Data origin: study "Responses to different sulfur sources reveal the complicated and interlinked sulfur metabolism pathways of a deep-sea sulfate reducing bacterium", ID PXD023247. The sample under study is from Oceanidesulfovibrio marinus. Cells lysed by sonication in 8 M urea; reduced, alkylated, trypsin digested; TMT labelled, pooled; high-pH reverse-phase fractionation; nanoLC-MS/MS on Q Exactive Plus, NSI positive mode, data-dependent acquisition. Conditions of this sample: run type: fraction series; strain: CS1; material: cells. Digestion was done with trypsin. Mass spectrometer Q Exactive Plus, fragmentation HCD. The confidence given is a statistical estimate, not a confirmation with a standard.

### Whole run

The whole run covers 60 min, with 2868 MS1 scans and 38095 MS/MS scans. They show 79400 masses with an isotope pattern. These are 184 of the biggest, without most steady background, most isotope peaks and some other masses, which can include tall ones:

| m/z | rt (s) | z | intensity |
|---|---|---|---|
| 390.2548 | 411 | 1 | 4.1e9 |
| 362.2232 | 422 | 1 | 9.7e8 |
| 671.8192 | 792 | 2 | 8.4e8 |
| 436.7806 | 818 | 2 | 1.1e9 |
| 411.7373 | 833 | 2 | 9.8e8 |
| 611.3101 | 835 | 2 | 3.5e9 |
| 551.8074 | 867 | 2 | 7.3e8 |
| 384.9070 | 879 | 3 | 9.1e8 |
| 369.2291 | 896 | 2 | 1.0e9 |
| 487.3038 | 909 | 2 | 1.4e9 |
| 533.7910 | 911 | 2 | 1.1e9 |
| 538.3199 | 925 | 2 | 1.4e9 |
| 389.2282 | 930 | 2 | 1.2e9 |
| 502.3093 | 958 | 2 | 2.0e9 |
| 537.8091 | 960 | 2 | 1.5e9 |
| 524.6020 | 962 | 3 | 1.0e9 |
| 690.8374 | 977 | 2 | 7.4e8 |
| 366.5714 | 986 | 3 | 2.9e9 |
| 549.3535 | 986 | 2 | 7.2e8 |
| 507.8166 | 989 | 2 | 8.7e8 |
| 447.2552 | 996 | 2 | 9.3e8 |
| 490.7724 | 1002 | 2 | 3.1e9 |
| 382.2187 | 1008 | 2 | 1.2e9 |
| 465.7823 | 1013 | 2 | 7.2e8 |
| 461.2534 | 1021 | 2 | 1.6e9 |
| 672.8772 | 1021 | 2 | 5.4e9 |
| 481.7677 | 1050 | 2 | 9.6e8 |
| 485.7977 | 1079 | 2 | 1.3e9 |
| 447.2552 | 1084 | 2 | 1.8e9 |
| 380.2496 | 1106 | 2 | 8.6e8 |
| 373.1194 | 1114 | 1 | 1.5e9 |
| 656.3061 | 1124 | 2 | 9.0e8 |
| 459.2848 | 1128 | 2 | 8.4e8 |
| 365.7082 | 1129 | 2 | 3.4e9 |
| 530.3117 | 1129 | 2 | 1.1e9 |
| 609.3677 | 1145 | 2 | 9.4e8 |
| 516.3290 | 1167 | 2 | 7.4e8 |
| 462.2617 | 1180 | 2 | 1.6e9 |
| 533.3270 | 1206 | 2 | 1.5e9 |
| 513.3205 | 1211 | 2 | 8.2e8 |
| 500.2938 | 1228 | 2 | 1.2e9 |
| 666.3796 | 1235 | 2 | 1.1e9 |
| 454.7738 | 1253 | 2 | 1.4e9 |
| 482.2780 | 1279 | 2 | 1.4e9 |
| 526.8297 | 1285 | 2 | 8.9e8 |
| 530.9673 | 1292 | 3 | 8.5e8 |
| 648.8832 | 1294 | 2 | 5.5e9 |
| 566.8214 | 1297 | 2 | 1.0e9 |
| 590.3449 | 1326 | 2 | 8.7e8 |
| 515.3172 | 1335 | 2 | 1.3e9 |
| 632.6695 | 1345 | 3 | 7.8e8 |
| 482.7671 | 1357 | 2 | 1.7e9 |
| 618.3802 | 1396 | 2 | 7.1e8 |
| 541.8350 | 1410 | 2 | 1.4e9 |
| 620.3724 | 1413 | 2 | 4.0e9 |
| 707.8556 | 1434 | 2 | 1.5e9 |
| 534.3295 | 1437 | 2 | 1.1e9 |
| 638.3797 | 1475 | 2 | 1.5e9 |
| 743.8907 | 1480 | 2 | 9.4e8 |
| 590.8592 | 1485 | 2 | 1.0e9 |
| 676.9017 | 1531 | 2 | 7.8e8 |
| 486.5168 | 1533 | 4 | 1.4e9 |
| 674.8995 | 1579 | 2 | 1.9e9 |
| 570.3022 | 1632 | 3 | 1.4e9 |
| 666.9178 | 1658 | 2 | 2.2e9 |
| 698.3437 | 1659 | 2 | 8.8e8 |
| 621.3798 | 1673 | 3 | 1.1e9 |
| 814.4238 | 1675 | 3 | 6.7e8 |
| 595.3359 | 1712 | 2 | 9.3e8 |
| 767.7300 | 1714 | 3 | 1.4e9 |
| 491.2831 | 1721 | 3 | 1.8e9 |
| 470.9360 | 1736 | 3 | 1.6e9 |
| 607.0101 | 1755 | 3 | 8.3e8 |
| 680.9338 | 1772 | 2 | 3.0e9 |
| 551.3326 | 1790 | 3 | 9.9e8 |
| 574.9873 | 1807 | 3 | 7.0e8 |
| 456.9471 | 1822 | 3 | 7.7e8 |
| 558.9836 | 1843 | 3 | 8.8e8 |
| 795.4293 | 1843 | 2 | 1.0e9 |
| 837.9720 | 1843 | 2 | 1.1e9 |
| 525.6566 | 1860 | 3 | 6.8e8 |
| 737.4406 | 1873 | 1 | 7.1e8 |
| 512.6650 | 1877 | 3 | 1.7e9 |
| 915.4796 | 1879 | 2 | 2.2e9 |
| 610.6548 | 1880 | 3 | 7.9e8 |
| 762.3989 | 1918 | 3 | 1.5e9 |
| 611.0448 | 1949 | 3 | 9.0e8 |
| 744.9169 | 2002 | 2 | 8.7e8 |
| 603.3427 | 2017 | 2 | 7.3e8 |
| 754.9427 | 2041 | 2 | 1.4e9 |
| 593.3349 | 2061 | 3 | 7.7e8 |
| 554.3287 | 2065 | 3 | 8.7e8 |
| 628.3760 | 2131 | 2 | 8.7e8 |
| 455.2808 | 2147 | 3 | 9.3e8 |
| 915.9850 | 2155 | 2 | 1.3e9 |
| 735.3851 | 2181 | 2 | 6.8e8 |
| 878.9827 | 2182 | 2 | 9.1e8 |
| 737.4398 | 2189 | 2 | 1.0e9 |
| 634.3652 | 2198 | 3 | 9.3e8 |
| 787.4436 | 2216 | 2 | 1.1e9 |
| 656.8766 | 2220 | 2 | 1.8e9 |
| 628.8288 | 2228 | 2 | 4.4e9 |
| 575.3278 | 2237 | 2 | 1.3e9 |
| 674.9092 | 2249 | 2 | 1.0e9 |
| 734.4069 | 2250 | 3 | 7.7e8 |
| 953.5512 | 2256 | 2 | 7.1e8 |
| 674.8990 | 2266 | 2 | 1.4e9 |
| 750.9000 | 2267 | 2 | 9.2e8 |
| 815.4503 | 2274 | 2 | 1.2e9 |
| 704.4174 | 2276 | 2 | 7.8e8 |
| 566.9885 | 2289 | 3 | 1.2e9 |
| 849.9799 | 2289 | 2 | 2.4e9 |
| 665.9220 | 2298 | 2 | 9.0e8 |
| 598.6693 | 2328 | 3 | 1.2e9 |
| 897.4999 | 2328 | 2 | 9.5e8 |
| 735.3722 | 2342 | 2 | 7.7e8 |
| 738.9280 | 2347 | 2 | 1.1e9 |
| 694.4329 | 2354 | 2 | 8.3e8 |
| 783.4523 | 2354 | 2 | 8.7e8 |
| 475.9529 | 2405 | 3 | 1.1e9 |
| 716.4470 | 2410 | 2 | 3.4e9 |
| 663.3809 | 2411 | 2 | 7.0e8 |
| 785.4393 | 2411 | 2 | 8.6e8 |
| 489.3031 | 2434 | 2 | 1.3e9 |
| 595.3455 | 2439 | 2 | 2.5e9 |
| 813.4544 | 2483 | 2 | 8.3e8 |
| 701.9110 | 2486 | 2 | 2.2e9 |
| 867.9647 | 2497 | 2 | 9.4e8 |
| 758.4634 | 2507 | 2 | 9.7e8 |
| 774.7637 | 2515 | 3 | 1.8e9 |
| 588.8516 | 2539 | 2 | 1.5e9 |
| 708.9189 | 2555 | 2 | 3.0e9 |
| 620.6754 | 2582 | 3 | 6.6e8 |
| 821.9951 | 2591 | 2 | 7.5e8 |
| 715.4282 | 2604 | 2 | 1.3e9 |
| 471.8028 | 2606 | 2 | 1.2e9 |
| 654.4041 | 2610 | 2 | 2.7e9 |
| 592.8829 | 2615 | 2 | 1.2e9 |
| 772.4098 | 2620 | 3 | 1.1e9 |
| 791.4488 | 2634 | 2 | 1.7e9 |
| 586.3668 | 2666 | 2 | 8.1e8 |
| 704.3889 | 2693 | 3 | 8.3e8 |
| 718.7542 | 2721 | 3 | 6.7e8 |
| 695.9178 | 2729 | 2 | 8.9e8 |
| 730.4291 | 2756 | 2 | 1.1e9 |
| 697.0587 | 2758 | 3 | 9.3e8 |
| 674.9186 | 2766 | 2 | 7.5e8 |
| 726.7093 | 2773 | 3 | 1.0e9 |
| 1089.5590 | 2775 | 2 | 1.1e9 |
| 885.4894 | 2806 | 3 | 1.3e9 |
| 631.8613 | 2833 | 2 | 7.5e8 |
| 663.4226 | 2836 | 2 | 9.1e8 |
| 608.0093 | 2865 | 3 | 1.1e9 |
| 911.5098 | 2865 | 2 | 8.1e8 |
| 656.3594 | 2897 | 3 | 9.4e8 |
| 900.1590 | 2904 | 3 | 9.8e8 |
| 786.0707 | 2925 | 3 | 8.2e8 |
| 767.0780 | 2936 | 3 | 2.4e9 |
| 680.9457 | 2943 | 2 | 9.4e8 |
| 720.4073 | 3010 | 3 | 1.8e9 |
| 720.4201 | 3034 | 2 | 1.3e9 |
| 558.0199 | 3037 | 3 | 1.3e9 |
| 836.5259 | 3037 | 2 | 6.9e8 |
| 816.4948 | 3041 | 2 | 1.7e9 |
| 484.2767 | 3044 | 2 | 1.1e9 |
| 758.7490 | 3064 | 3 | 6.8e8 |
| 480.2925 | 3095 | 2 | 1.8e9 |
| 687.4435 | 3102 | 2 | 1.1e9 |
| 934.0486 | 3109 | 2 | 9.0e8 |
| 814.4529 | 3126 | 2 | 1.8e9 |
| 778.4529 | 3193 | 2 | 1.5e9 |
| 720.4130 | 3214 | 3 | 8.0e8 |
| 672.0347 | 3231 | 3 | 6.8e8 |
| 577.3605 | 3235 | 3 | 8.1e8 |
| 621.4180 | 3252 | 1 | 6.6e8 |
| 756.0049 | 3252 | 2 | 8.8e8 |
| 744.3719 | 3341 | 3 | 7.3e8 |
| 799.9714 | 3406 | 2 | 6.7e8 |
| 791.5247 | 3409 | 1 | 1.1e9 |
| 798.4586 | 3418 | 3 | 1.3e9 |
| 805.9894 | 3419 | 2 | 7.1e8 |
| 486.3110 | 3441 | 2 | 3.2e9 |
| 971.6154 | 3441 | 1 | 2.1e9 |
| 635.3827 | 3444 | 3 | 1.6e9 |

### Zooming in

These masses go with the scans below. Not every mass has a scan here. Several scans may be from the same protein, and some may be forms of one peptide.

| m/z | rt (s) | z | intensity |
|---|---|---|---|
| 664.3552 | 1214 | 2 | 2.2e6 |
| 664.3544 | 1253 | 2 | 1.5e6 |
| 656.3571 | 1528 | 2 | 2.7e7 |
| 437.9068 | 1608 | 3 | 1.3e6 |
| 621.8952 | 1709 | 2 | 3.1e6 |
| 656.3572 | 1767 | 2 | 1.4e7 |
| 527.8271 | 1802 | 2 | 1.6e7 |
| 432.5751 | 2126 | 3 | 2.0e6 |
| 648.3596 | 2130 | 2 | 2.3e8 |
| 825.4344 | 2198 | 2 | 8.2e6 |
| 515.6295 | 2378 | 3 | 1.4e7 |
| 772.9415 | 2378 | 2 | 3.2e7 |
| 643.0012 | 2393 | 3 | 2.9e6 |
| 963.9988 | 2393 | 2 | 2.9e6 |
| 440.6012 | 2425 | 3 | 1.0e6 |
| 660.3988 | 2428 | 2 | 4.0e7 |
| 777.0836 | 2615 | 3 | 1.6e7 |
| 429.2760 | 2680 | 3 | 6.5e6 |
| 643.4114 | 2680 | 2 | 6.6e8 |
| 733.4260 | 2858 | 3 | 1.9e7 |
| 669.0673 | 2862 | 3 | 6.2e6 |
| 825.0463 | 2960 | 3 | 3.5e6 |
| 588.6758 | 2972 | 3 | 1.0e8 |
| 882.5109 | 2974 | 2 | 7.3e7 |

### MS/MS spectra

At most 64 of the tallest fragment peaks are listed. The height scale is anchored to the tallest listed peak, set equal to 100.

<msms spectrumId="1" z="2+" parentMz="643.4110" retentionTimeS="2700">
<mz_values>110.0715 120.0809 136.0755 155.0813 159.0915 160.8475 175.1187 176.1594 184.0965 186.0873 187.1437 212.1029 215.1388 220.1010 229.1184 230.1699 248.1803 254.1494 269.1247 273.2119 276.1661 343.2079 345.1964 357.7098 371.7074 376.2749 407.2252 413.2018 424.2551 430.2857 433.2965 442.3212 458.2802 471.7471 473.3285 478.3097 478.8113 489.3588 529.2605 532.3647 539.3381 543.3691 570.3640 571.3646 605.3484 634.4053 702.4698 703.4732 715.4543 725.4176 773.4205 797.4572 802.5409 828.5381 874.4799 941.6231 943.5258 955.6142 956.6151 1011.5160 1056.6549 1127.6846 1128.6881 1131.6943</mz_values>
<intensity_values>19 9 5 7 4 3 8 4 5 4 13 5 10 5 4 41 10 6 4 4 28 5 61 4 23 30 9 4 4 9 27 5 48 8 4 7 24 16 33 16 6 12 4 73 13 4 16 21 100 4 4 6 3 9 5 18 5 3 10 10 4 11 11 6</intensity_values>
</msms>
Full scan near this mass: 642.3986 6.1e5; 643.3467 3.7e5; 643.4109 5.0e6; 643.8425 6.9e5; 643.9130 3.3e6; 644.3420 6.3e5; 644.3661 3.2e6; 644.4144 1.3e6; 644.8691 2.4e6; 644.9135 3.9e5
Identified fragments: tag ion 230.17, b(1)+ 345.20, y(1)+ 376.27, a(2)+ 430.29, b(2)+ 458.28, y(2)+ 489.36, a(3)+ 543.37, b(3)+ 571.36, p-H2O++ 634.41, y(4)+ 715.45, b(5)+ 797.46, y(5)+ 828.54, y(6)+ 941.62
Interpretation: (+229.16)-DLIPELK(+229.16) - about even, 60%; or (+229.16)-DLLPEIK(+229.16) - about even, 40%
Mass alone cannot separate the I and L versions.
From: ATP phosphoribosyltransferase (hisG, A0A6P1ZJL5)

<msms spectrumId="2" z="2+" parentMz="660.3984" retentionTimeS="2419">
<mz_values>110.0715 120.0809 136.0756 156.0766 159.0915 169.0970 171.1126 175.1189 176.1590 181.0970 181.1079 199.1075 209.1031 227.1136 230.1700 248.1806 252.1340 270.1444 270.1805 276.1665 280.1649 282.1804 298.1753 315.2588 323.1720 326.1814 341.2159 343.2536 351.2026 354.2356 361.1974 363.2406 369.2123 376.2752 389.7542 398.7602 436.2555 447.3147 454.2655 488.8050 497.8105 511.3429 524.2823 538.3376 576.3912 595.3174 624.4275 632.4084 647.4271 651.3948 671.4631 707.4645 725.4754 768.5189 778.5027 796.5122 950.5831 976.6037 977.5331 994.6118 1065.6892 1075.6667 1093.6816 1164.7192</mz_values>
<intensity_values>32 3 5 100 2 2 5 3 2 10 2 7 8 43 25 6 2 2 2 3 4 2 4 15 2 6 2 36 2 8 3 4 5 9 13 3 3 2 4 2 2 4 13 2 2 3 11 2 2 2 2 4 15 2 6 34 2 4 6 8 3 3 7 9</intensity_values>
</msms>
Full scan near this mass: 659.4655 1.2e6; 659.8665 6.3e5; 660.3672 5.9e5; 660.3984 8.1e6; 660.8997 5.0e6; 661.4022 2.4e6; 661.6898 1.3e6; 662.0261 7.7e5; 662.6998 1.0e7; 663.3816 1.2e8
Identified fragments: immonium H 110.07, y(1)+ 156.08, PA internal 169.10, VA internal 171.11, PT-H2O internal 181.10, PT internal 199.11, y(2)-H2O+ 209.10, y(2)+ 227.11, tag ion 230.17, TAP-H2O internal 252.13, TAP internal 270.14, PTV-H2O internal 280.16, PAL internal 282.18, PTV internal 298.18, a(1)+ 315.26, y(3)+ 326.18, b(1)+ 343.25, APTV internal 369.21, PALTA internal 454.27, b(3)+ 511.34, y(5)+ 524.28, y(6)+ 595.32, b(4)+ 624.43, p-H2O++ 651.39, b(5)-H2O+ 707.46, b(5)+ 725.48, a(6)+ 768.52, b(6)-H2O+ 778.50, b(6)+ 796.51, b(8)-H2O+ 976.60, y(10)+ 977.53, b(8)+ 994.61, a(9)+ 1065.69, b(9)-H2O+ 1075.67, b(9)+ 1093.68, b(10)+ 1164.72
Interpretation: (+229.16)-LPALTAPTVAH - almost certain, 99%
From: ATP phosphoribosyltransferase (hisG, A0A6P1ZJL5)

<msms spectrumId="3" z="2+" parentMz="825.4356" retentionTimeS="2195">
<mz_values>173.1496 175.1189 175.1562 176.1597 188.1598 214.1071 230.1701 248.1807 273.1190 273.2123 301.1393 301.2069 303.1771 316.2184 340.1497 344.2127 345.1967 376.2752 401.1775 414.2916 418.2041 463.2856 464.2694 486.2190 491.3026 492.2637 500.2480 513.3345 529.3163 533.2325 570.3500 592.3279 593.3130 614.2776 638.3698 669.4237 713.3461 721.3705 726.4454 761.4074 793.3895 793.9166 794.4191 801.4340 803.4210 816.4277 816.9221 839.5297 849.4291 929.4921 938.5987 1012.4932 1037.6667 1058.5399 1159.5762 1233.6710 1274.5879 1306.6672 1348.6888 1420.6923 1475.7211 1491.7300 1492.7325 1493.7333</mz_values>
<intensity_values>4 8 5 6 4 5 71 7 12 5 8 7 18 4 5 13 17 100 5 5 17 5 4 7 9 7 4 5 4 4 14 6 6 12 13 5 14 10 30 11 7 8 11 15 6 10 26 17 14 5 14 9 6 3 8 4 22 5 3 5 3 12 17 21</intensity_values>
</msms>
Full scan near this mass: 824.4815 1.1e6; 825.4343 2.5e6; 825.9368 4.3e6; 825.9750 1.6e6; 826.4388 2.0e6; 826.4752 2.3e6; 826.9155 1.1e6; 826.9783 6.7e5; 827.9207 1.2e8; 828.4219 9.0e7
Identified fragments: tag ion 230.17, b(1)+ 345.20, y(1)+ 376.28, a(2)+ 464.27, y(2)+ 491.30, b(2)+ 492.26, b(3)+ 593.31, y(3)+ 638.37, b(4)+ 721.37, y(4)+ 801.43, p-H2O++ 816.43, p-NH3++ 816.92, b(5)+ 849.43, y(5)+ 929.49, b(6)+ 1012.49, b(8)+ 1274.59
Interpretation: (+229.16)-N(+0.98)FTQQYFDK(+229.16) - about even, 60%; or (+229.16)-NFTQ(+0.98)QYFDK(+229.16) - less likely, 35%
The fragments leave the site open.
From: ATP phosphoribosyltransferase (hisG, A0A6P1ZJL5)

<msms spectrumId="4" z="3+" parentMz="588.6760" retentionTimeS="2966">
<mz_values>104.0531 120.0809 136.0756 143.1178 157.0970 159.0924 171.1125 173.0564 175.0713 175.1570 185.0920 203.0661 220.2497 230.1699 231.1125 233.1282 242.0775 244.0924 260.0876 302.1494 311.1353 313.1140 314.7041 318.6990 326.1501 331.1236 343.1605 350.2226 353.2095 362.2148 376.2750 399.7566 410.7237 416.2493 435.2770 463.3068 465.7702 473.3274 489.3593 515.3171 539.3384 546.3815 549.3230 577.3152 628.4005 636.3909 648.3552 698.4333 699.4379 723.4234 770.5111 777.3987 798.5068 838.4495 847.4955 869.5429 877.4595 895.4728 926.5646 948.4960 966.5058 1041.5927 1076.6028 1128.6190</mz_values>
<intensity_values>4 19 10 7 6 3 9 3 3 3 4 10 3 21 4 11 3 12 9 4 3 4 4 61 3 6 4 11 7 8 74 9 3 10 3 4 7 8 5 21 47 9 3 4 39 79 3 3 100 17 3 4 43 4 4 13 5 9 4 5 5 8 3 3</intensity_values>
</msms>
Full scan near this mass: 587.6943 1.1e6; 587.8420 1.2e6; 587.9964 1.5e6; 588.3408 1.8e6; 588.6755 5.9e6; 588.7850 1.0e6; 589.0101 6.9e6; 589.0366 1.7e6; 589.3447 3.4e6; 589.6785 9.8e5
Identified fragments: immonium Y 136.08, AV-CO internal 143.12, SP-CO internal 157.10, immonium W 159.09, AV internal 171.11, GD internal 173.06, DS-CO internal 175.07, SP internal 185.09, DS internal 203.07, tag ion 230.17, GDS-H2O internal 242.08, AGD internal 244.09, GDS internal 260.09, y(3)++ 318.70, AGDS internal 331.12, VAGD internal 343.16, y(4)-H2O++ 353.21, y(4)++ 362.21, y(1)+ 376.28, y(5)-H2O++ 410.72, b(1)+ 416.25, b(2)+ 515.32, y(2)+ 539.34, b(3)+ 628.40, y(3)+ 636.39, b(4)+ 699.44, y(4)+ 723.42, a(5)+ 770.51, b(5)+ 798.51, y(5)+ 838.45, b(6)+ 869.54, y(6)-H2O+ 877.46, y(6)+ 895.47, b(7)+ 926.56, y(7)-H2O+ 948.50, y(7)+ 966.51, b(8)+ 1041.59, b(9)+ 1128.62
Interpretation: (+229.16)-WVLAVAGDSPYK(+229.16) - almost certain, 99%
From: ATP phosphoribosyltransferase (hisG, A0A6P1ZJL5)

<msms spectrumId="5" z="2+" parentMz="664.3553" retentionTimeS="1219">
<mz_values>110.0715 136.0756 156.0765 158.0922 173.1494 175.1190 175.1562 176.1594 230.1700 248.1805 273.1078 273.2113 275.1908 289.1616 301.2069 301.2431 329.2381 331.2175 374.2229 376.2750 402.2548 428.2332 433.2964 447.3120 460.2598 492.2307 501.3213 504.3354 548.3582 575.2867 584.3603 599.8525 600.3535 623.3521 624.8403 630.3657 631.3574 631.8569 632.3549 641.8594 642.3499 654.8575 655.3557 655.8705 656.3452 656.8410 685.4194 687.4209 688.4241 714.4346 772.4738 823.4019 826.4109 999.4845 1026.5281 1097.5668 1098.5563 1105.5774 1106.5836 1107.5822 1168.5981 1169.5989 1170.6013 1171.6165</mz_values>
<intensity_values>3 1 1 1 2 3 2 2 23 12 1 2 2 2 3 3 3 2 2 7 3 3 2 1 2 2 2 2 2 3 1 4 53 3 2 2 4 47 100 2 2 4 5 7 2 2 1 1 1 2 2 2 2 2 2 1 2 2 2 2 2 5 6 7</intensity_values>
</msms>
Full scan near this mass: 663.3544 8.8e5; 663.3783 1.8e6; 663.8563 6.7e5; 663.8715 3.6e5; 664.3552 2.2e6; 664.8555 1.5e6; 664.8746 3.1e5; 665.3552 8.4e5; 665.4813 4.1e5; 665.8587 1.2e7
Identified fragments: tag ion 230.17, y(4)-H2O++ 374.22, y(1)+ 376.28, b(2)-CH4SO+ 428.23, b(2)+ 492.23, p-CH4SO++ 632.35, p-H2O++ 655.36, y(5)-CH4SO+ 772.47, b(5)+ 823.40
Interpretation: (+229.16)-M(+15.99)DAIM(+15.99)EK(+229.16) - highly likely, 90%
From: ATP phosphoribosyltransferase (hisG, A0A6P1ZJL5)

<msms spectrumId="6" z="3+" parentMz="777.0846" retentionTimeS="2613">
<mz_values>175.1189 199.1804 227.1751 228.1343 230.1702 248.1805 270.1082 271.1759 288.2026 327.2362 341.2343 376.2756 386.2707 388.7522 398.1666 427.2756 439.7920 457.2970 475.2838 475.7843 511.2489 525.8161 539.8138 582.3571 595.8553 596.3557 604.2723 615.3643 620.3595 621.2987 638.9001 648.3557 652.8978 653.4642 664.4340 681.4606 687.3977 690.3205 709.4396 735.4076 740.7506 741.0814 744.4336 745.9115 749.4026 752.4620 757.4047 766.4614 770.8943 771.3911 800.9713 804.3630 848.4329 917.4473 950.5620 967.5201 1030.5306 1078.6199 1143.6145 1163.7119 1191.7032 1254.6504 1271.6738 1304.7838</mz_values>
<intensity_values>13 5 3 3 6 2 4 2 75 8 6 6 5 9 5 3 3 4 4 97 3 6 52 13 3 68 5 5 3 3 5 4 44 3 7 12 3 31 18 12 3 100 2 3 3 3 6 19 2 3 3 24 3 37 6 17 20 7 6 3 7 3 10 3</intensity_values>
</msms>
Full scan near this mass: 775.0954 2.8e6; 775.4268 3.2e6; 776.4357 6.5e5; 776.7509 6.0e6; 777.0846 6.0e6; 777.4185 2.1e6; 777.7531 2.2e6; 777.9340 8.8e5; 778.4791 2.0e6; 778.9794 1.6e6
Identified fragments: no assignments
Interpretation: unidentified

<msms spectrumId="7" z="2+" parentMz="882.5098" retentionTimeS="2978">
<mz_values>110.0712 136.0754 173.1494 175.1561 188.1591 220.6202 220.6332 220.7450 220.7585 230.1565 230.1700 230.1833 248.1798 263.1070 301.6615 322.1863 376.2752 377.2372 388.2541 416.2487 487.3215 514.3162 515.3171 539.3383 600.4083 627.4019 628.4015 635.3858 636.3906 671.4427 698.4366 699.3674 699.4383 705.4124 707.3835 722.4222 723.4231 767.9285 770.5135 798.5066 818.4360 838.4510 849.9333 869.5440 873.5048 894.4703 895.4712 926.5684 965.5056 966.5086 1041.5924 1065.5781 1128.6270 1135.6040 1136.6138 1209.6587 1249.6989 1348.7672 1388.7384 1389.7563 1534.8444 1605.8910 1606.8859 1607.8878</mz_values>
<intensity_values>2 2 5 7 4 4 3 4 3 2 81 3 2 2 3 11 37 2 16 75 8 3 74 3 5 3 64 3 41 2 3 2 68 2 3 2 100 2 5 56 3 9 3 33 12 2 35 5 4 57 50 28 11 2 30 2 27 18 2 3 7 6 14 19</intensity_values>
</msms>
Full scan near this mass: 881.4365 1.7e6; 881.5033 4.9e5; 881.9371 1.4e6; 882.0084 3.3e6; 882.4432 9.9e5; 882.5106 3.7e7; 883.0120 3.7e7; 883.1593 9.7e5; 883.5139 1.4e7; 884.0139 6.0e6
The same neutral mass as scan 4, in a different charge state and at about the same time. Recurring here: that scan's b(9)+, y(1)+, y(2)+, y(3)+, y(4)+, y(5)+, y(6)+ and y(7)+.
Identified fragments: immonium Y 136.08, tag ion 230.17, y(1)+ 376.28, a(1)+ 388.25, b(1)+ 416.25, a(2)+ 487.32, b(2)+ 515.32, y(2)+ 539.34, a(3)+ 600.41, b(3)+ 628.40, y(3)+ 636.39, a(4)+ 671.44, b(4)+ 699.44, y(4)-H2O+ 705.41, y(4)+ 723.42, a(5)+ 770.51, b(5)+ 798.51, y(5)+ 838.45, b(6)+ 869.54, p-H2O++ 873.50, y(6)+ 895.47, b(7)+ 926.57, y(7)+ 966.51, b(8)+ 1041.59, y(8)+ 1065.58, b(9)+ 1128.63, y(9)+ 1136.61, y(10)+ 1249.70, y(11)+ 1348.77, b(11)+ 1388.74
Interpretation: (+229.16)-WVLAVAGDSPYK(+229.16) - almost certain, 99%
From: ATP phosphoribosyltransferase (hisG, A0A6P1ZJL5)

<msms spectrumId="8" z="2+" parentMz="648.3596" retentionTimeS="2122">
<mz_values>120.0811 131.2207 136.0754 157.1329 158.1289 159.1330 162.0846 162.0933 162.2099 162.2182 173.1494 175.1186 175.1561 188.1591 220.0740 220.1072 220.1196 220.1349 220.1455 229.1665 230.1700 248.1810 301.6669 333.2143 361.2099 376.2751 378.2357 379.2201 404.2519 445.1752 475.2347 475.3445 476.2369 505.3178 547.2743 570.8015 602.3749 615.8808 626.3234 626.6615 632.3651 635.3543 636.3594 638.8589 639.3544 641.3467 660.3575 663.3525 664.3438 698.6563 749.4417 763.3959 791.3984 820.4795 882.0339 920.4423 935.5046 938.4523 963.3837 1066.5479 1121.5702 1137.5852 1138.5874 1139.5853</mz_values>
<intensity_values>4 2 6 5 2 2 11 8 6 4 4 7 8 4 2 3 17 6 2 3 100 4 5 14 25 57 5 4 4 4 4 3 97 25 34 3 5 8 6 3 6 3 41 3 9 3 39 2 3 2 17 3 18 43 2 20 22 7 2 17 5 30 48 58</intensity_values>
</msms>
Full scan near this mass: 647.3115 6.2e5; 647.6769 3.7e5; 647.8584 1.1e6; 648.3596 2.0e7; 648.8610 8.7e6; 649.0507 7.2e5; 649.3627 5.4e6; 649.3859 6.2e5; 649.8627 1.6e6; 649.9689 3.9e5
Identified fragments: tag ion 230.17, a(1)+ 333.21, b(1)+ 361.21, y(1)+ 376.28, b(2)+ 476.24, y(2)+ 505.32, b(3)+ 547.27, a(4)+ 632.37, y(3)+ 636.36, p-H2O++ 639.35, b(4)+ 660.36, y(4)+ 749.44, b(5)+ 791.40, y(5)+ 820.48, b(6)+ 920.44, y(6)+ 935.50
Interpretation: (+229.16)-MDAIMEK(+229.16) - almost certain, 99%
From: ATP phosphoribosyltransferase (hisG, A0A6P1ZJL5)

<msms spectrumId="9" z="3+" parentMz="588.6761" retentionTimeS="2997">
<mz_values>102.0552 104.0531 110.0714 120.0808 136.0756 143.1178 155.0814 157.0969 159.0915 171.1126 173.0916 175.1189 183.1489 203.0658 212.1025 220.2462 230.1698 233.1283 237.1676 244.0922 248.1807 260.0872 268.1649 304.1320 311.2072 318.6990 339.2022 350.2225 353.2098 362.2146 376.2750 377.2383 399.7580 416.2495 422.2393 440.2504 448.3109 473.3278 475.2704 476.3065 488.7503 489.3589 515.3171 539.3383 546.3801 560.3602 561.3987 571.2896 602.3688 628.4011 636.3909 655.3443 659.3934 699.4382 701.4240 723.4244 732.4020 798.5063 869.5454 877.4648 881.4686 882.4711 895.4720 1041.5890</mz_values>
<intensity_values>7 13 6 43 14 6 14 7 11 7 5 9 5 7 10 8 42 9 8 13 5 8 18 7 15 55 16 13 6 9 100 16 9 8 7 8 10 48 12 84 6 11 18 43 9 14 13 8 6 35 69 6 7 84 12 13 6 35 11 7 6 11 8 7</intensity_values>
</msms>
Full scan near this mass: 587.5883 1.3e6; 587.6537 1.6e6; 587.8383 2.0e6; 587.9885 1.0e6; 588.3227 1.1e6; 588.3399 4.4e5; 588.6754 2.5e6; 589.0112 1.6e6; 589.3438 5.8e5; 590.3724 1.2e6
The same precursor as scan 4. The peaks in common include scan 4's b(8)+, y(1)+, y(2)+, y(3)+, y(3)++, y(4)+, y(4)++ and y(6)+.
Identified fragments: immonium Y 136.08, AV-CO internal 143.12, immonium W 159.09, AV internal 171.11, DS internal 203.07, tag ion 230.17, AGD internal 244.09, GDS internal 260.09, y(3)++ 318.70, y(4)-H2O++ 353.21, y(4)++ 362.21, y(1)+ 376.28, b(1)+ 416.25, b(2)+ 515.32, y(2)+ 539.34, b(3)+ 628.40, y(3)+ 636.39, b(4)+ 699.44, y(4)+ 723.42, b(5)+ 798.51, b(6)+ 869.55, y(6)-H2O+ 877.46, y(6)+ 895.47, b(8)+ 1041.59
Interpretation: (+229.16)-WVLAVAGDSPYK(+229.16) - almost certain, 99%
From: ATP phosphoribosyltransferase (hisG, A0A6P1ZJL5)

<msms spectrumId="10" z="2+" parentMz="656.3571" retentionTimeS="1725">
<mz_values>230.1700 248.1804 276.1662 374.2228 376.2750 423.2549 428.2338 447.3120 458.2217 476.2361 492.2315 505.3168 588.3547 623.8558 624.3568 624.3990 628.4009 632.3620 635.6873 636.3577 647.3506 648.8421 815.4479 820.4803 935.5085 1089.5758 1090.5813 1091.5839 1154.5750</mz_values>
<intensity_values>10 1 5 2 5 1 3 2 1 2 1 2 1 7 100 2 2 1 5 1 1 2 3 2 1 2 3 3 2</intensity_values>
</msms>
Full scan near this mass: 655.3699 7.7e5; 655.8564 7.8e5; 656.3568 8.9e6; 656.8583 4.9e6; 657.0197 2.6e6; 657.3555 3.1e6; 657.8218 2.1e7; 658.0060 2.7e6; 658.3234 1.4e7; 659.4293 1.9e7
Compared with scan 8, this peptide measures about 15.99 Da heavier. Recurring here: scan 8's y(1)+, y(2)+, y(3)+, y(5)+ and y(6)+. Shifted by that mass: that scan's b(2)+ to 492.23.
Identified fragments: tag ion 230.17, y(1)+ 376.28, b(2)-CH4SO+ 428.23, b(2)+ 492.23, y(2)+ 505.32, p-CH4SO++ 624.36, y(3)+ 636.36, p-H2O++ 647.35, y(5)+ 820.48, y(6)+ 935.51
Interpretation: (+229.16)-M(+15.99)DAIMEK(+229.16) - highly likely, 90%
From: ATP phosphoribosyltransferase (hisG, A0A6P1ZJL5)

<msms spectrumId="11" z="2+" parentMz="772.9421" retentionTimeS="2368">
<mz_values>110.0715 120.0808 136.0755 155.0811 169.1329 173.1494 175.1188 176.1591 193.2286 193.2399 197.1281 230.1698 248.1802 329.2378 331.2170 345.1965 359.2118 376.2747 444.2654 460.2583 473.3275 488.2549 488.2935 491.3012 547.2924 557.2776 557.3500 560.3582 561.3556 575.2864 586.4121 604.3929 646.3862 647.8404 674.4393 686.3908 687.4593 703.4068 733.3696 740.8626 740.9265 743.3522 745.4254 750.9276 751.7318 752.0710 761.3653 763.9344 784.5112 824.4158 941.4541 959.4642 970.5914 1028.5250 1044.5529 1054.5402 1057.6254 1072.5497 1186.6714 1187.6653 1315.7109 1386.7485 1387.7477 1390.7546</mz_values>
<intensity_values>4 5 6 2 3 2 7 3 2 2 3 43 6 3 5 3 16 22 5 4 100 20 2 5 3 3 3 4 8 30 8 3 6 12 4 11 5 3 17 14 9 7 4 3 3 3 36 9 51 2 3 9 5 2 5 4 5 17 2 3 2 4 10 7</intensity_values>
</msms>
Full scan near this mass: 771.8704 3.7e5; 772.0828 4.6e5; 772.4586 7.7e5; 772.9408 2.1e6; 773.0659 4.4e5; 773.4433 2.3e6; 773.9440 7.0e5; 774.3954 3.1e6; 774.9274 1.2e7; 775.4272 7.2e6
Identified fragments: tag ion 230.17, a(1)+ 331.22, b(1)+ 359.21, y(1)+ 376.27, a(2)+ 460.26, y(2)+ 473.33, b(2)+ 488.25, a(3)+ 547.29, b(3)-H2O+ 557.28, b(3)+ 575.29, y(3)+ 586.41, y(4)+ 687.46, a(4)+ 733.37, b(4)-H2O+ 743.35, b(4)+ 761.37, p-H2O++ 763.93, y(5)+ 784.51, b(6)-H2O+ 941.45, b(6)+ 959.46, y(6)+ 970.59, a(7)+ 1044.55, b(7)-H2O+ 1054.54, y(7)+ 1057.63, b(7)+ 1072.55, y(8)+ 1186.67, y(8)+ iso1 1187.67
Interpretation: (+229.16)-EESWPTLPK(+229.16) - almost certain, 99%
From: Coenzyme A biosynthesis bifunctional protein CoaBC (coaBC, A0A6P1ZKM4)

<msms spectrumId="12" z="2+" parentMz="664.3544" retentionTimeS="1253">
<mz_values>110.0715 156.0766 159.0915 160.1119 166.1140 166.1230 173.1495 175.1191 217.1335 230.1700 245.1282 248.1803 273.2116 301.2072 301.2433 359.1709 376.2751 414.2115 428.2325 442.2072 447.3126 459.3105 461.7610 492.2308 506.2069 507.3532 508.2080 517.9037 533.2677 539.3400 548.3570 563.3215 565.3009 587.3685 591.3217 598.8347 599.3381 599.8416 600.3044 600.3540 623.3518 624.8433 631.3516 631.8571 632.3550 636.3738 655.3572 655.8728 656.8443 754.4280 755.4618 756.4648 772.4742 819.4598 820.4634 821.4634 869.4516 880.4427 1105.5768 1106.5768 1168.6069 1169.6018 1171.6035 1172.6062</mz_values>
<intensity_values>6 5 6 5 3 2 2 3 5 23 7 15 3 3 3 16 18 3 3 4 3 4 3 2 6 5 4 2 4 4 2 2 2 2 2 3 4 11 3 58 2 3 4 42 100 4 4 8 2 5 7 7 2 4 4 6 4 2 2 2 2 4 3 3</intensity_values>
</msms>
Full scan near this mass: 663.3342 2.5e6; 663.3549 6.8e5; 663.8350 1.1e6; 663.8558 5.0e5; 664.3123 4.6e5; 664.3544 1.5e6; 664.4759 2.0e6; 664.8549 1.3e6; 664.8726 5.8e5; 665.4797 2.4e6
Identified fragments: tag ion 230.17, y(1)+ 376.28, b(2)-CH4SO+ 428.23, b(2)+ 492.23, p-CH4SO++ 632.36, p-H2O++ 655.36, y(5)-CH4SO+ 772.47, y(5)-NH3+ 819.46, y(5)-NH3+ iso1 820.46
Interpretation: (+229.16)-M(+15.99)DAIM(+15.99)EK(+229.16) - highly likely, 90%
From: ATP phosphoribosyltransferase (hisG, A0A6P1ZJL5)

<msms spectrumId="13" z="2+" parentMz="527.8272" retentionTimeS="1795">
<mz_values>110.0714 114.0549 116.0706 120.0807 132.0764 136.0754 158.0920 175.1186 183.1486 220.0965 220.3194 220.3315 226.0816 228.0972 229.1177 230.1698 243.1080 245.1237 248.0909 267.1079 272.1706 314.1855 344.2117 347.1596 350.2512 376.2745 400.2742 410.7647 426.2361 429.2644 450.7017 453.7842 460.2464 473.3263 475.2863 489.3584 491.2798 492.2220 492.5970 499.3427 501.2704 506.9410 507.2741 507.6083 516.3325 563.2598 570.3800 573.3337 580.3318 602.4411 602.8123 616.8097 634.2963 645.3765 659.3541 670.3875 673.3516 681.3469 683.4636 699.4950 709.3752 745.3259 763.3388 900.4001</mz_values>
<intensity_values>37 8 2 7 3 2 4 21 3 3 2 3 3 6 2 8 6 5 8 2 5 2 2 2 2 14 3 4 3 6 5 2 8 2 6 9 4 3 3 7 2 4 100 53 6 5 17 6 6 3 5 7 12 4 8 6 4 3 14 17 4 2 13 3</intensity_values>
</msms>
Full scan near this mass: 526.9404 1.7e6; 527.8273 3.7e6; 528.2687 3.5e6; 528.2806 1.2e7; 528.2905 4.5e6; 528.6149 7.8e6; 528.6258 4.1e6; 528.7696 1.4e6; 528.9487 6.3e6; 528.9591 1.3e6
Identified fragments: b(1)+ 114.05, b(2)+ 228.10, tag ion 230.17, y(4)++ 350.25, y(1)+ 376.27, y(2)+ 489.36, y(3)+ 602.44, y(4)+ 699.50
Interpretation: (+42.01)-ANQPILK(+229.16) - highly likely, 90%
From: ATP phosphoribosyltransferase (hisG, A0A6P1ZJL5)

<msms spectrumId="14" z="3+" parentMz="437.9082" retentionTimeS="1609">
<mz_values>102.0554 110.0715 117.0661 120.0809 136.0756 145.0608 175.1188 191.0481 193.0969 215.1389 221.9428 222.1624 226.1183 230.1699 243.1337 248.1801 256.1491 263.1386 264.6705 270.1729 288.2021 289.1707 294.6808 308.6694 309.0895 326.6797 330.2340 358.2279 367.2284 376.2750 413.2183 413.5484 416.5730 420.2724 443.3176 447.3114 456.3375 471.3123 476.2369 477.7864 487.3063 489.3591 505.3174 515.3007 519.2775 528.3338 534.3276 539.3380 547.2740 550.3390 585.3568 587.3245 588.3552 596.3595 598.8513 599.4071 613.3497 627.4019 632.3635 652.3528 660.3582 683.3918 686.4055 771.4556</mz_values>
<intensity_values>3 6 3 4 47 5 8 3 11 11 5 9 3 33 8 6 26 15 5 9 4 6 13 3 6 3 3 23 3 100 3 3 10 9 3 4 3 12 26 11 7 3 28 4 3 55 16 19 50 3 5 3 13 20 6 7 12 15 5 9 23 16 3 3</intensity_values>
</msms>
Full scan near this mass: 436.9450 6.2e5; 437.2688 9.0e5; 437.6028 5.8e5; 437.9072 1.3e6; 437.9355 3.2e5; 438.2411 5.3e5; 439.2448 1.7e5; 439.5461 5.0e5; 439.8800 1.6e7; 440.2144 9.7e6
Relative to scan 8, the neutral mass is about 16.00 Da heavier. Recurring here: that scan's b(2)+, b(3)+, b(4)+, y(1)+ and y(2)+. Moved by the same mass: scan 8's y(3)+ to 652.35.
Identified fragments: immonium E 102.06, tag ion 230.17, y(3)-CH4SO++ 294.68, y(3)++ 326.68, y(1)+ 376.28, p-CH4SO+++ 416.57, b(2)+ 476.24, y(2)-H2O+ 487.31, y(2)+ 505.32, a(3)+ 519.28, b(3)+ 547.27, y(3)-CH4SO+ 588.36, a(4)+ 632.36, y(3)+ 652.35, b(4)+ 660.36
Interpretation: (+229.16)-MDAIM(+15.99)EK(+229.16) - almost certain, 98%
From: ATP phosphoribosyltransferase (hisG, A0A6P1ZJL5)

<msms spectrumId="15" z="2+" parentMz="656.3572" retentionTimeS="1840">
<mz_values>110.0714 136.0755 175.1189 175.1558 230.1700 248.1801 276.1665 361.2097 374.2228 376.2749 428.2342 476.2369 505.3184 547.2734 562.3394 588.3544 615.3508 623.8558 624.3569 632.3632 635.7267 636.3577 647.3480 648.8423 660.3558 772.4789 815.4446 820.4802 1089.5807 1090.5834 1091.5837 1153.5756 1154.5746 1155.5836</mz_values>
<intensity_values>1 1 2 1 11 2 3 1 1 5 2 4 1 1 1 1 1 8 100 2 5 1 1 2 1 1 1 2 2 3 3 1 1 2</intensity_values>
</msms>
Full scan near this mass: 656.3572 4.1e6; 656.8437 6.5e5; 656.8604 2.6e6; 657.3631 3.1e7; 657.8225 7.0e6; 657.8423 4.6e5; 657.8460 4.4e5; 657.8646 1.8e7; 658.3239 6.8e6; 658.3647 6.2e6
The same neutral mass as scan 14, in a different charge state, but 4 min later. Shared peaks include that scan's b(2)+, b(3)+, b(4)+, y(1)+ and y(2)+.
Identified fragments: tag ion 230.17, b(1)+ 361.21, y(1)+ 376.27, b(2)+ 476.24, y(2)+ 505.32, b(3)+ 547.27, y(3)-CH4SO+ 588.35, p-CH4SO++ 624.36, a(4)+ 632.36, p-H2O++ 647.35, b(4)+ 660.36, y(5)-CH4SO+ 772.48
Interpretation: (+229.16)-MDAIM(+15.99)EK(+229.16) - highly likely, 90%
From: ATP phosphoribosyltransferase (hisG, A0A6P1ZJL5)

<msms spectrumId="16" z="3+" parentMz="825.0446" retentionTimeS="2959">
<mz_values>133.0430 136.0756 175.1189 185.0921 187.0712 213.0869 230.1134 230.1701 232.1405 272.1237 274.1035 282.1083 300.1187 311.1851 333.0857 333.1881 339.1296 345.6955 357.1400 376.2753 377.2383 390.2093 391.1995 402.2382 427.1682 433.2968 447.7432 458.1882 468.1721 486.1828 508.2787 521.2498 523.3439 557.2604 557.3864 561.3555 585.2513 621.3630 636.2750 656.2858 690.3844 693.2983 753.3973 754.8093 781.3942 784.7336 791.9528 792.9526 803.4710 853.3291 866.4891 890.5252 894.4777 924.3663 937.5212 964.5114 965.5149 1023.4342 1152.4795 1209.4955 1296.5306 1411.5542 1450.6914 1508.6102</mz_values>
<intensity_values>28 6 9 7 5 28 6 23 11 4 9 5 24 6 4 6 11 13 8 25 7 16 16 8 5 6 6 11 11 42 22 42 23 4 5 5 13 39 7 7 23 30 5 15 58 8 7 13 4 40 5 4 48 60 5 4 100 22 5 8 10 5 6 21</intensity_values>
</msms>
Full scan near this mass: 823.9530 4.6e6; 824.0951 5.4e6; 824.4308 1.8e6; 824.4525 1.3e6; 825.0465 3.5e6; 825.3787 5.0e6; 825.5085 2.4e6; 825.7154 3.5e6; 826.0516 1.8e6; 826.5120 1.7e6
Identified fragments: immonium C(cam) 133.04, y(1)+ 175.12, PD-CO internal 185.09, GE internal 187.07, PD internal 213.09, tag ion 230.17, y(2)+ 232.14, SGE internal 274.10, PDS-H2O internal 282.11, PDS internal 300.12, C(+57.02)GD internal 333.09, y(3)+ 333.19, PDSG internal 357.14, b(1)+ 377.24, y(4)+ 390.21, y(8)++ 427.17, PDSGE internal 486.18, b(2)+ 508.28, y(5)+ 521.25, PDSGEV internal 585.25, b(3)+ 621.36, y(6)+ 636.28, y(7)+ 693.30, a(4)+ 753.40, y(15)++ 754.81, b(4)+ 781.39, y(8)+ 853.33, b(5)+ 894.48, y(9)+ 924.37, a(6)+ 937.52, b(6)+ 965.51, y(10)+ 1023.43, y(11)+ 1152.48, y(12)+ 1209.50, y(13)+ 1296.53, y(14)+ 1411.55, b(11)+ 1450.69, y(15)+ 1508.61
Interpretation: (+229.16)-FMIC(+57.02)LAPDSGEVAC(+57.02)GDMGTGR - almost certain, 99%
From: Coenzyme A biosynthesis bifunctional protein CoaBC (coaBC, A0A6P1ZKM4)

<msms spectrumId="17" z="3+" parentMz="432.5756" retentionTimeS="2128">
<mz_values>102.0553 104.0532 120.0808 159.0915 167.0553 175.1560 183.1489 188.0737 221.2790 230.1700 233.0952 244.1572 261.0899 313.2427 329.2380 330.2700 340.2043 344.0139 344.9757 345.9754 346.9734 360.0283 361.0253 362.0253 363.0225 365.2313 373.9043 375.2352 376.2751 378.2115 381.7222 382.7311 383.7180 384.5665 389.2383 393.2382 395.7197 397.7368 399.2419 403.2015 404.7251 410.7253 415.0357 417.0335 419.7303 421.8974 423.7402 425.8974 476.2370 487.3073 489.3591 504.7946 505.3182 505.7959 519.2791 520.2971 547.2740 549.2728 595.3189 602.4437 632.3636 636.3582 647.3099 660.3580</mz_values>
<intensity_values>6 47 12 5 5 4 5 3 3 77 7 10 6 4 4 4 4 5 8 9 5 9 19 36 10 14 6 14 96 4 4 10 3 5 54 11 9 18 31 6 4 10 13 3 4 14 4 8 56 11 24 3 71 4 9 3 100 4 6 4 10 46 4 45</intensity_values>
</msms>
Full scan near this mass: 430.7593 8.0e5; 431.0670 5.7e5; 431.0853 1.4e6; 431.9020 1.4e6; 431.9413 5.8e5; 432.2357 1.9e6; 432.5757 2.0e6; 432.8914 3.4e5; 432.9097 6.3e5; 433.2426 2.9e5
The same neutral mass as scan 8, at another charge and at about the same time. The peaks in common include that scan's b(2)+, b(3)+, b(4)+, y(1)+, y(2)+ and y(3)+.
Identified fragments: immonium E 102.06, immonium M 104.05, tag ion 230.17, ME-CO internal 233.10, y(2)-H2O++ 244.16, ME internal 261.09, y(1)+ 376.28, b(2)+ 476.24, y(2)-H2O+ 487.31, y(2)+ 505.32, a(3)+ 519.28, b(3)+ 547.27, a(4)+ 632.36, y(3)+ 636.36, b(4)+ 660.36
Interpretation: (+229.16)-MDAIMEK(+229.16) - almost certain, 99%
From: ATP phosphoribosyltransferase (hisG, A0A6P1ZJL5)

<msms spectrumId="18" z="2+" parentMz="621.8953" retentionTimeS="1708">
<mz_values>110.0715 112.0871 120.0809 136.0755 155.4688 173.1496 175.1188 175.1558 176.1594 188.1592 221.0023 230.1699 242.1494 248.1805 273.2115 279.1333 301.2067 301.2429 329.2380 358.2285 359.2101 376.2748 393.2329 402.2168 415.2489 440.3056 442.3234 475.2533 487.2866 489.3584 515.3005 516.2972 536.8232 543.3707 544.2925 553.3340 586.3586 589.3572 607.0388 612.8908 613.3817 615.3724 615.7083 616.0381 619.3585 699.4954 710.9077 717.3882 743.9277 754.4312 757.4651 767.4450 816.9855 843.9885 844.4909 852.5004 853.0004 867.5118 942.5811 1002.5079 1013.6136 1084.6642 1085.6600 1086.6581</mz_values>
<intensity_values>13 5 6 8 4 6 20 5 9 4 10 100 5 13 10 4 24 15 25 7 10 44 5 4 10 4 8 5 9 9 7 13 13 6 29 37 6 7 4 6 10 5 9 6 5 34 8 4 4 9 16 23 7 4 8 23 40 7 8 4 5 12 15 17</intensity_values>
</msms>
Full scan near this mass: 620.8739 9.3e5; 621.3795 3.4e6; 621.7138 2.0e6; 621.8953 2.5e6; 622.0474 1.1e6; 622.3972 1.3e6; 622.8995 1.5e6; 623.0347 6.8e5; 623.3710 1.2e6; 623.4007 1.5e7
Compared with scan 13, the neutral mass is about 188.14 Da heavier. The peaks in common include that scan's y(1)+, y(2)+ and y(4)+.
Identified fragments: tag ion 230.17, a(1)+ 273.21, b(1)+ 301.21, y(1)+ 376.27, b(2)+ 415.25, y(2)+ 489.36, a(3)+ 516.30, b(3)+ 544.29, p-H2O++ 612.89, p-NH3++ 613.38, y(4)+ 699.50, b(5)+ 754.43, b(6)+ 867.51, y(6)+ 942.58
Interpretation: (+229.16)-ANQ(+0.98)PILK(+229.16) - highly likely, 90%; or (+229.16)-AN(+0.98)QPILK(+229.16) - less likely, 10%
The fragments leave the site open.
From: ATP phosphoribosyltransferase (hisG, A0A6P1ZJL5)

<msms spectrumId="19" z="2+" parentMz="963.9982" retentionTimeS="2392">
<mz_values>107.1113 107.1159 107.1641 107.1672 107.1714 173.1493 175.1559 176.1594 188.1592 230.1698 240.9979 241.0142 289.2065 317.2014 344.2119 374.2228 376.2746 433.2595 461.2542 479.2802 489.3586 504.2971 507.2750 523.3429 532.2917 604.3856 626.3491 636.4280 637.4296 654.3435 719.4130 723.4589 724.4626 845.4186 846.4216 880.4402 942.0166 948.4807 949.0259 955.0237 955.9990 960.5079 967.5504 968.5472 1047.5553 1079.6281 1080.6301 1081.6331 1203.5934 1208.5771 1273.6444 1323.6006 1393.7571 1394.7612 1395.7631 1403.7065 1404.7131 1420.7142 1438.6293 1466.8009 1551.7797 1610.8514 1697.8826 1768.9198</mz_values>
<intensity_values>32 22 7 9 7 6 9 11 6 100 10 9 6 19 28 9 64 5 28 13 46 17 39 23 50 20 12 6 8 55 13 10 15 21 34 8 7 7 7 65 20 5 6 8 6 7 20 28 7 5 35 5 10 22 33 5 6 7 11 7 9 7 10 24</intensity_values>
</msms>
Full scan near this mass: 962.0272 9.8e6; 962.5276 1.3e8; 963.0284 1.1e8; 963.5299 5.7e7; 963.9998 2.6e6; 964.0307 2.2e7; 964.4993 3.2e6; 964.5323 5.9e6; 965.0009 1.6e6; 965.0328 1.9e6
Identified fragments: tag ion 230.17, b(1)+ 344.21, y(1)+ 376.27, a(2)+ 479.28, y(2)+ 489.36, b(2)+ 507.28, y(3)+ 604.39, a(3)+ 626.35, b(3)+ 654.34, y(4)+ 719.41, b(5)+ 880.44, y(6)+ 948.48, y(7)+ 1047.56, b(8)+ 1208.58, y(9)+ 1273.64, b(9)+ 1323.60, y(10)+ 1420.71, b(10)+ 1438.63
Interpretation: (+229.16)-NYFPEVNDDDLK(+229.16) - almost certain, 99%
From: ATP phosphoribosyltransferase (hisG, A0A6P1ZJL5)
Apparently also in the isolation window: (+229.16)-SGSAPTDLNESLFK(+229.16), charge 2, m/z 962.53; its peaks: b(2)+ 374.22, b(3)+ 461.25, y(2)+ 523.34, b(4)+ 532.29, y(3)+ 636.43, y(4)+ 723.46, b(7)+ 845.42, y(7)+ 1079.63

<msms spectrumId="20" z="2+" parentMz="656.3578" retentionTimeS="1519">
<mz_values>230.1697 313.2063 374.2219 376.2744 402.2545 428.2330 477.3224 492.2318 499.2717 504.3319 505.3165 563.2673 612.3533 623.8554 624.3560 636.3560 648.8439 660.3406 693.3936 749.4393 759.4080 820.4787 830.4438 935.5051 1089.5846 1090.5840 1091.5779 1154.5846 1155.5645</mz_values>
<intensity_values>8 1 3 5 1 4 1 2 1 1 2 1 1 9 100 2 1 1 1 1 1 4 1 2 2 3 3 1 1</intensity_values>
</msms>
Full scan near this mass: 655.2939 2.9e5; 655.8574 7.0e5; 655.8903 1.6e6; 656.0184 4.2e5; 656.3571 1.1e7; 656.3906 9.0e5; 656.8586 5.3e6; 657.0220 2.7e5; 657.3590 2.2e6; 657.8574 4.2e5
Same precursor as scan 10, but 3 min earlier. Recurring here: scan 10's b(2)+, y(1)+, y(2)+, y(3)+, y(5)+ and y(6)+.
Identified fragments: tag ion 230.17, y(1)+ 376.27, b(2)-CH4SO+ 428.23, b(2)+ 492.23, b(3)-CH4SO+ 499.27, y(2)+ 505.32, b(3)+ 563.27, b(4)-CH4SO+ 612.35, p-CH4SO++ 624.36, y(3)+ 636.36, y(4)+ 749.44, y(5)+ 820.48, y(6)+ 935.51
Interpretation: (+229.16)-M(+15.99)DAIMEK(+229.16) - highly likely, 90%
From: ATP phosphoribosyltransferase (hisG, A0A6P1ZJL5)

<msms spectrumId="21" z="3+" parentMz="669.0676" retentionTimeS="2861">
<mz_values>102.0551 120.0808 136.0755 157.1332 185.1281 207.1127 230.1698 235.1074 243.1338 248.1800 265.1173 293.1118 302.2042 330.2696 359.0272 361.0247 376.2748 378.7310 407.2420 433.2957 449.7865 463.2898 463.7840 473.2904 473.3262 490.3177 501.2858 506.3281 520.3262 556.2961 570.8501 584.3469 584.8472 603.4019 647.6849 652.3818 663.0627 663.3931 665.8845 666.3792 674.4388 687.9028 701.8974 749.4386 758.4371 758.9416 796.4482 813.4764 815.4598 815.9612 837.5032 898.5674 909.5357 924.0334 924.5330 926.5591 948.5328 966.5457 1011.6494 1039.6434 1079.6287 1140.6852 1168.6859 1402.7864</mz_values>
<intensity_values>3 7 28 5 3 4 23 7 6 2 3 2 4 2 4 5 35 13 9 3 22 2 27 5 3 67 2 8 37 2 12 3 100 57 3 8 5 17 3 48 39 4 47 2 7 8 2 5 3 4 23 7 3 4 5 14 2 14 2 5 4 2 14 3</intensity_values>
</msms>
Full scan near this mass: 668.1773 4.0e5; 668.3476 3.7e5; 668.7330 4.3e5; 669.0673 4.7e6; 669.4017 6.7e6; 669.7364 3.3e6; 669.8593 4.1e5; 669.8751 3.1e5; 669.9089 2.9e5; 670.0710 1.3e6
Identified fragments: immonium E 102.06, immonium Y 136.08, AL-CO internal 157.13, AL internal 185.13, YA-CO internal 207.11, tag ion 230.17, YA internal 235.11, IE internal 243.13, EY-CO internal 265.12, EY internal 293.11, y(3)++ 302.20, y(1)+ 376.27, b(5)++ 378.73, b(6)++ 407.24, b(7)++ 463.78, y(2)-NH3+ 473.29, y(2)+ 490.32, b(8)++ 520.33, b(9)++ 584.85, y(3)+ 603.40, p-H2O+++ 663.06, p-NH3+++ 663.39, b(10)++ 666.38, y(4)+ 674.44, b(11)++ 701.90, b(12)-H2O++ 749.44, b(12)++ 758.44, b(12)++ iso1 758.94, b(6)-NH3+ 796.45, b(6)+ 813.48, b(13)++ 815.46, b(13)++ iso1 815.96, y(5)+ 837.50, a(7)+ 898.57, b(7)-NH3+ 909.54, b(7)+ 926.56, y(6)-H2O+ 948.53, y(6)+ 966.55, a(8)+ 1011.65, b(8)+ 1039.64, y(7)+ 1079.63, a(9)+ 1140.69, b(9)+ 1168.69, b(11)+ 1402.79
Interpretation: (+229.16)-RLGAEGIIEYALNK(+229.16) - almost certain, 99%
From: ATP phosphoribosyltransferase (hisG, A0A6P1ZJL5)

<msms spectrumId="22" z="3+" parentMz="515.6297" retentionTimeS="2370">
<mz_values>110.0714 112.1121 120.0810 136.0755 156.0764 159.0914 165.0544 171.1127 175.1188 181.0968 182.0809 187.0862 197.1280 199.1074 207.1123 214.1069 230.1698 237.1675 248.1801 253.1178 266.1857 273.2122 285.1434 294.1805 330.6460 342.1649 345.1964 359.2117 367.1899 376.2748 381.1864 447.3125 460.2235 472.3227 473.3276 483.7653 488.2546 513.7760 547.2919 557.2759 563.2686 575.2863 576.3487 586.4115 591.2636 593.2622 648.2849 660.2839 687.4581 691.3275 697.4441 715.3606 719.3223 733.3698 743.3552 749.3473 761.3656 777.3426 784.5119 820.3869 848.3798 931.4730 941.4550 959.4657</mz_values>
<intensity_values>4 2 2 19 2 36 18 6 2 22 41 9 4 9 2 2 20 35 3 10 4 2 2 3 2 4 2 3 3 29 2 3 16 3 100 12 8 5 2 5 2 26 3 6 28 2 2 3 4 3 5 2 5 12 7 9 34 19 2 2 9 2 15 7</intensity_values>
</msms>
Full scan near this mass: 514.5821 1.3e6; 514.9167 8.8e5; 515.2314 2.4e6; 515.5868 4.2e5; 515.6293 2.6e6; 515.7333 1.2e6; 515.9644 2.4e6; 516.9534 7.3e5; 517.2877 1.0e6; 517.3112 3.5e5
Same neutral mass as scan 11, at another charge and at about the same time. Shared peaks include scan 11's b(3)+, b(4)+, b(6)+, y(1)+, y(2)+, y(3)+, y(4)+ and y(5)+.
Identified fragments: immonium W 159.09, PT-CO internal 171.11, PT-H2O internal 181.10, PT internal 199.11, tag ion 230.17, y(2)++ 237.17, b(1)+ 359.21, y(1)+ 376.27, y(2)+ 473.33, b(2)+ 488.25, a(3)+ 547.29, b(3)-H2O+ 557.28, b(3)+ 575.29, y(3)+ 586.41, y(4)+ 687.46, a(4)+ 733.37, b(4)-H2O+ 743.36, b(4)+ 761.37, y(5)+ 784.51, a(6)+ 931.47, b(6)-H2O+ 941.46, b(6)+ 959.47
Interpretation: (+229.16)-EESWPTLPK(+229.16) - almost certain, 99%
From: Coenzyme A biosynthesis bifunctional protein CoaBC (coaBC, A0A6P1ZKM4)

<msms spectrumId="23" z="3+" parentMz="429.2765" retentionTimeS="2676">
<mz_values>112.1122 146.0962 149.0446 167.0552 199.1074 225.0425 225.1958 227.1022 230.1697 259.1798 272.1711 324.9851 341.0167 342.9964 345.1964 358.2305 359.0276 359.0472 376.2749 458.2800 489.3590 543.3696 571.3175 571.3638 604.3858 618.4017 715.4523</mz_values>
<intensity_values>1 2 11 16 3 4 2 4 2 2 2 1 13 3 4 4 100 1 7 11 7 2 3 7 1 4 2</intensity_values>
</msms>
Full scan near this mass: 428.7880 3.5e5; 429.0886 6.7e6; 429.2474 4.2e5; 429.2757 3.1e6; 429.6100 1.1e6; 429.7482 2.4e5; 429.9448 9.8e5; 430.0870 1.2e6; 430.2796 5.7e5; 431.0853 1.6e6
Identified fragments: tag ion 230.17, b(1)+ 345.20, y(4)++ 358.23, y(1)+ 376.27, b(2)+ 458.28, y(2)+ 489.36, a(3)+ 543.37, b(3)+ 571.36, y(3)+ 618.40, y(4)+ 715.45
Interpretation: (+229.16)-DLIPELK(+229.16) - about even, 60%; or (+229.16)-DLLPEIK(+229.16) - about even, 40%
Mass alone cannot separate the I and L versions.
From: ATP phosphoribosyltransferase (hisG, A0A6P1ZJL5)

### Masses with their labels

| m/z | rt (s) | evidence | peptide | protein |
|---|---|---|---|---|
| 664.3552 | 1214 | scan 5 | (+229.16)-M(+15.99)DAIM(+15.99)EK(+229.16) | hisG |
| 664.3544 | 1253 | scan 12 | (+229.16)-M(+15.99)DAIM(+15.99)EK(+229.16) | hisG |
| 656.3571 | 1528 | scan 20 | (+229.16)-M(+15.99)DAIMEK(+229.16) | hisG |
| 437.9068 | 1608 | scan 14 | (+229.16)-MDAIM(+15.99)EK(+229.16) | hisG |
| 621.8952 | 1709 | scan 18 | (+229.16)-ANQ(+0.98)PILK(+229.16) (site uncertain) | hisG |
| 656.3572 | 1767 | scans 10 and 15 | (+229.16)-M(+15.99)DAIMEK(+229.16) | hisG |
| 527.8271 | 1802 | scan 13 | (+42.01)-ANQPILK(+229.16) | hisG |
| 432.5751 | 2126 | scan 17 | (+229.16)-MDAIMEK(+229.16) | hisG |
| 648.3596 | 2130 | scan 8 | (+229.16)-MDAIMEK(+229.16) | hisG |
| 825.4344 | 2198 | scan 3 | (+229.16)-N(+0.98)FTQQYFDK(+229.16) (site uncertain) | hisG |
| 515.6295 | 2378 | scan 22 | (+229.16)-EESWPTLPK(+229.16) | coaBC |
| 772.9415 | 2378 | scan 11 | (+229.16)-EESWPTLPK(+229.16) | coaBC |
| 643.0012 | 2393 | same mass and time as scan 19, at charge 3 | (+229.16)-NYFPEVNDDDLK(+229.16) | hisG |
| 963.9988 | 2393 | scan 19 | (+229.16)-NYFPEVNDDDLK(+229.16) | hisG |
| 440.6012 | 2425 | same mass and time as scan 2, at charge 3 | (+229.16)-LPALTAPTVAH | hisG |
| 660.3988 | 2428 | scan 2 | (+229.16)-LPALTAPTVAH | hisG |
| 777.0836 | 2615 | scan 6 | unknown | - |
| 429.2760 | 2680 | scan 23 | (+229.16)-DLIPELK(+229.16) (I or L uncertain) | hisG |
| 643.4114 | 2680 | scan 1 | (+229.16)-DLIPELK(+229.16) (I or L uncertain) | hisG |
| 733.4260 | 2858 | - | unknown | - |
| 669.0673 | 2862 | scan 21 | (+229.16)-RLGAEGIIEYALNK(+229.16) | hisG |
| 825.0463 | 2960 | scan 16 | (+229.16)-FMIC(+57.02)LAPDSGEVAC(+57.02)GDMGTGR | coaBC |
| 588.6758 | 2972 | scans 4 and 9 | (+229.16)-WVLAVAGDSPYK(+229.16) | hisG |
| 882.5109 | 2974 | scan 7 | (+229.16)-WVLAVAGDSPYK(+229.16) | hisG |

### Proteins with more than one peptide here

- Scans 1, 2, 3, 4, 5, 7, 8, 9, 10, 12, 13, 14, 15, 17, 18, 19, 20, 21 and 23: 8 peptides of ATP phosphoribosyltransferase (hisG, A0A6P1ZJL5). These scans cover residues 2-8, 37-48, 101-112, 128-136, 234-251 and 271-291 of its 293 residues.
- Scans 11, 16 and 22: 2 peptides of Coenzyme A biosynthesis bifunctional protein CoaBC (coaBC, A0A6P1ZKM4). These scans cover residues 152-172 and 381-389 of its 403 residues.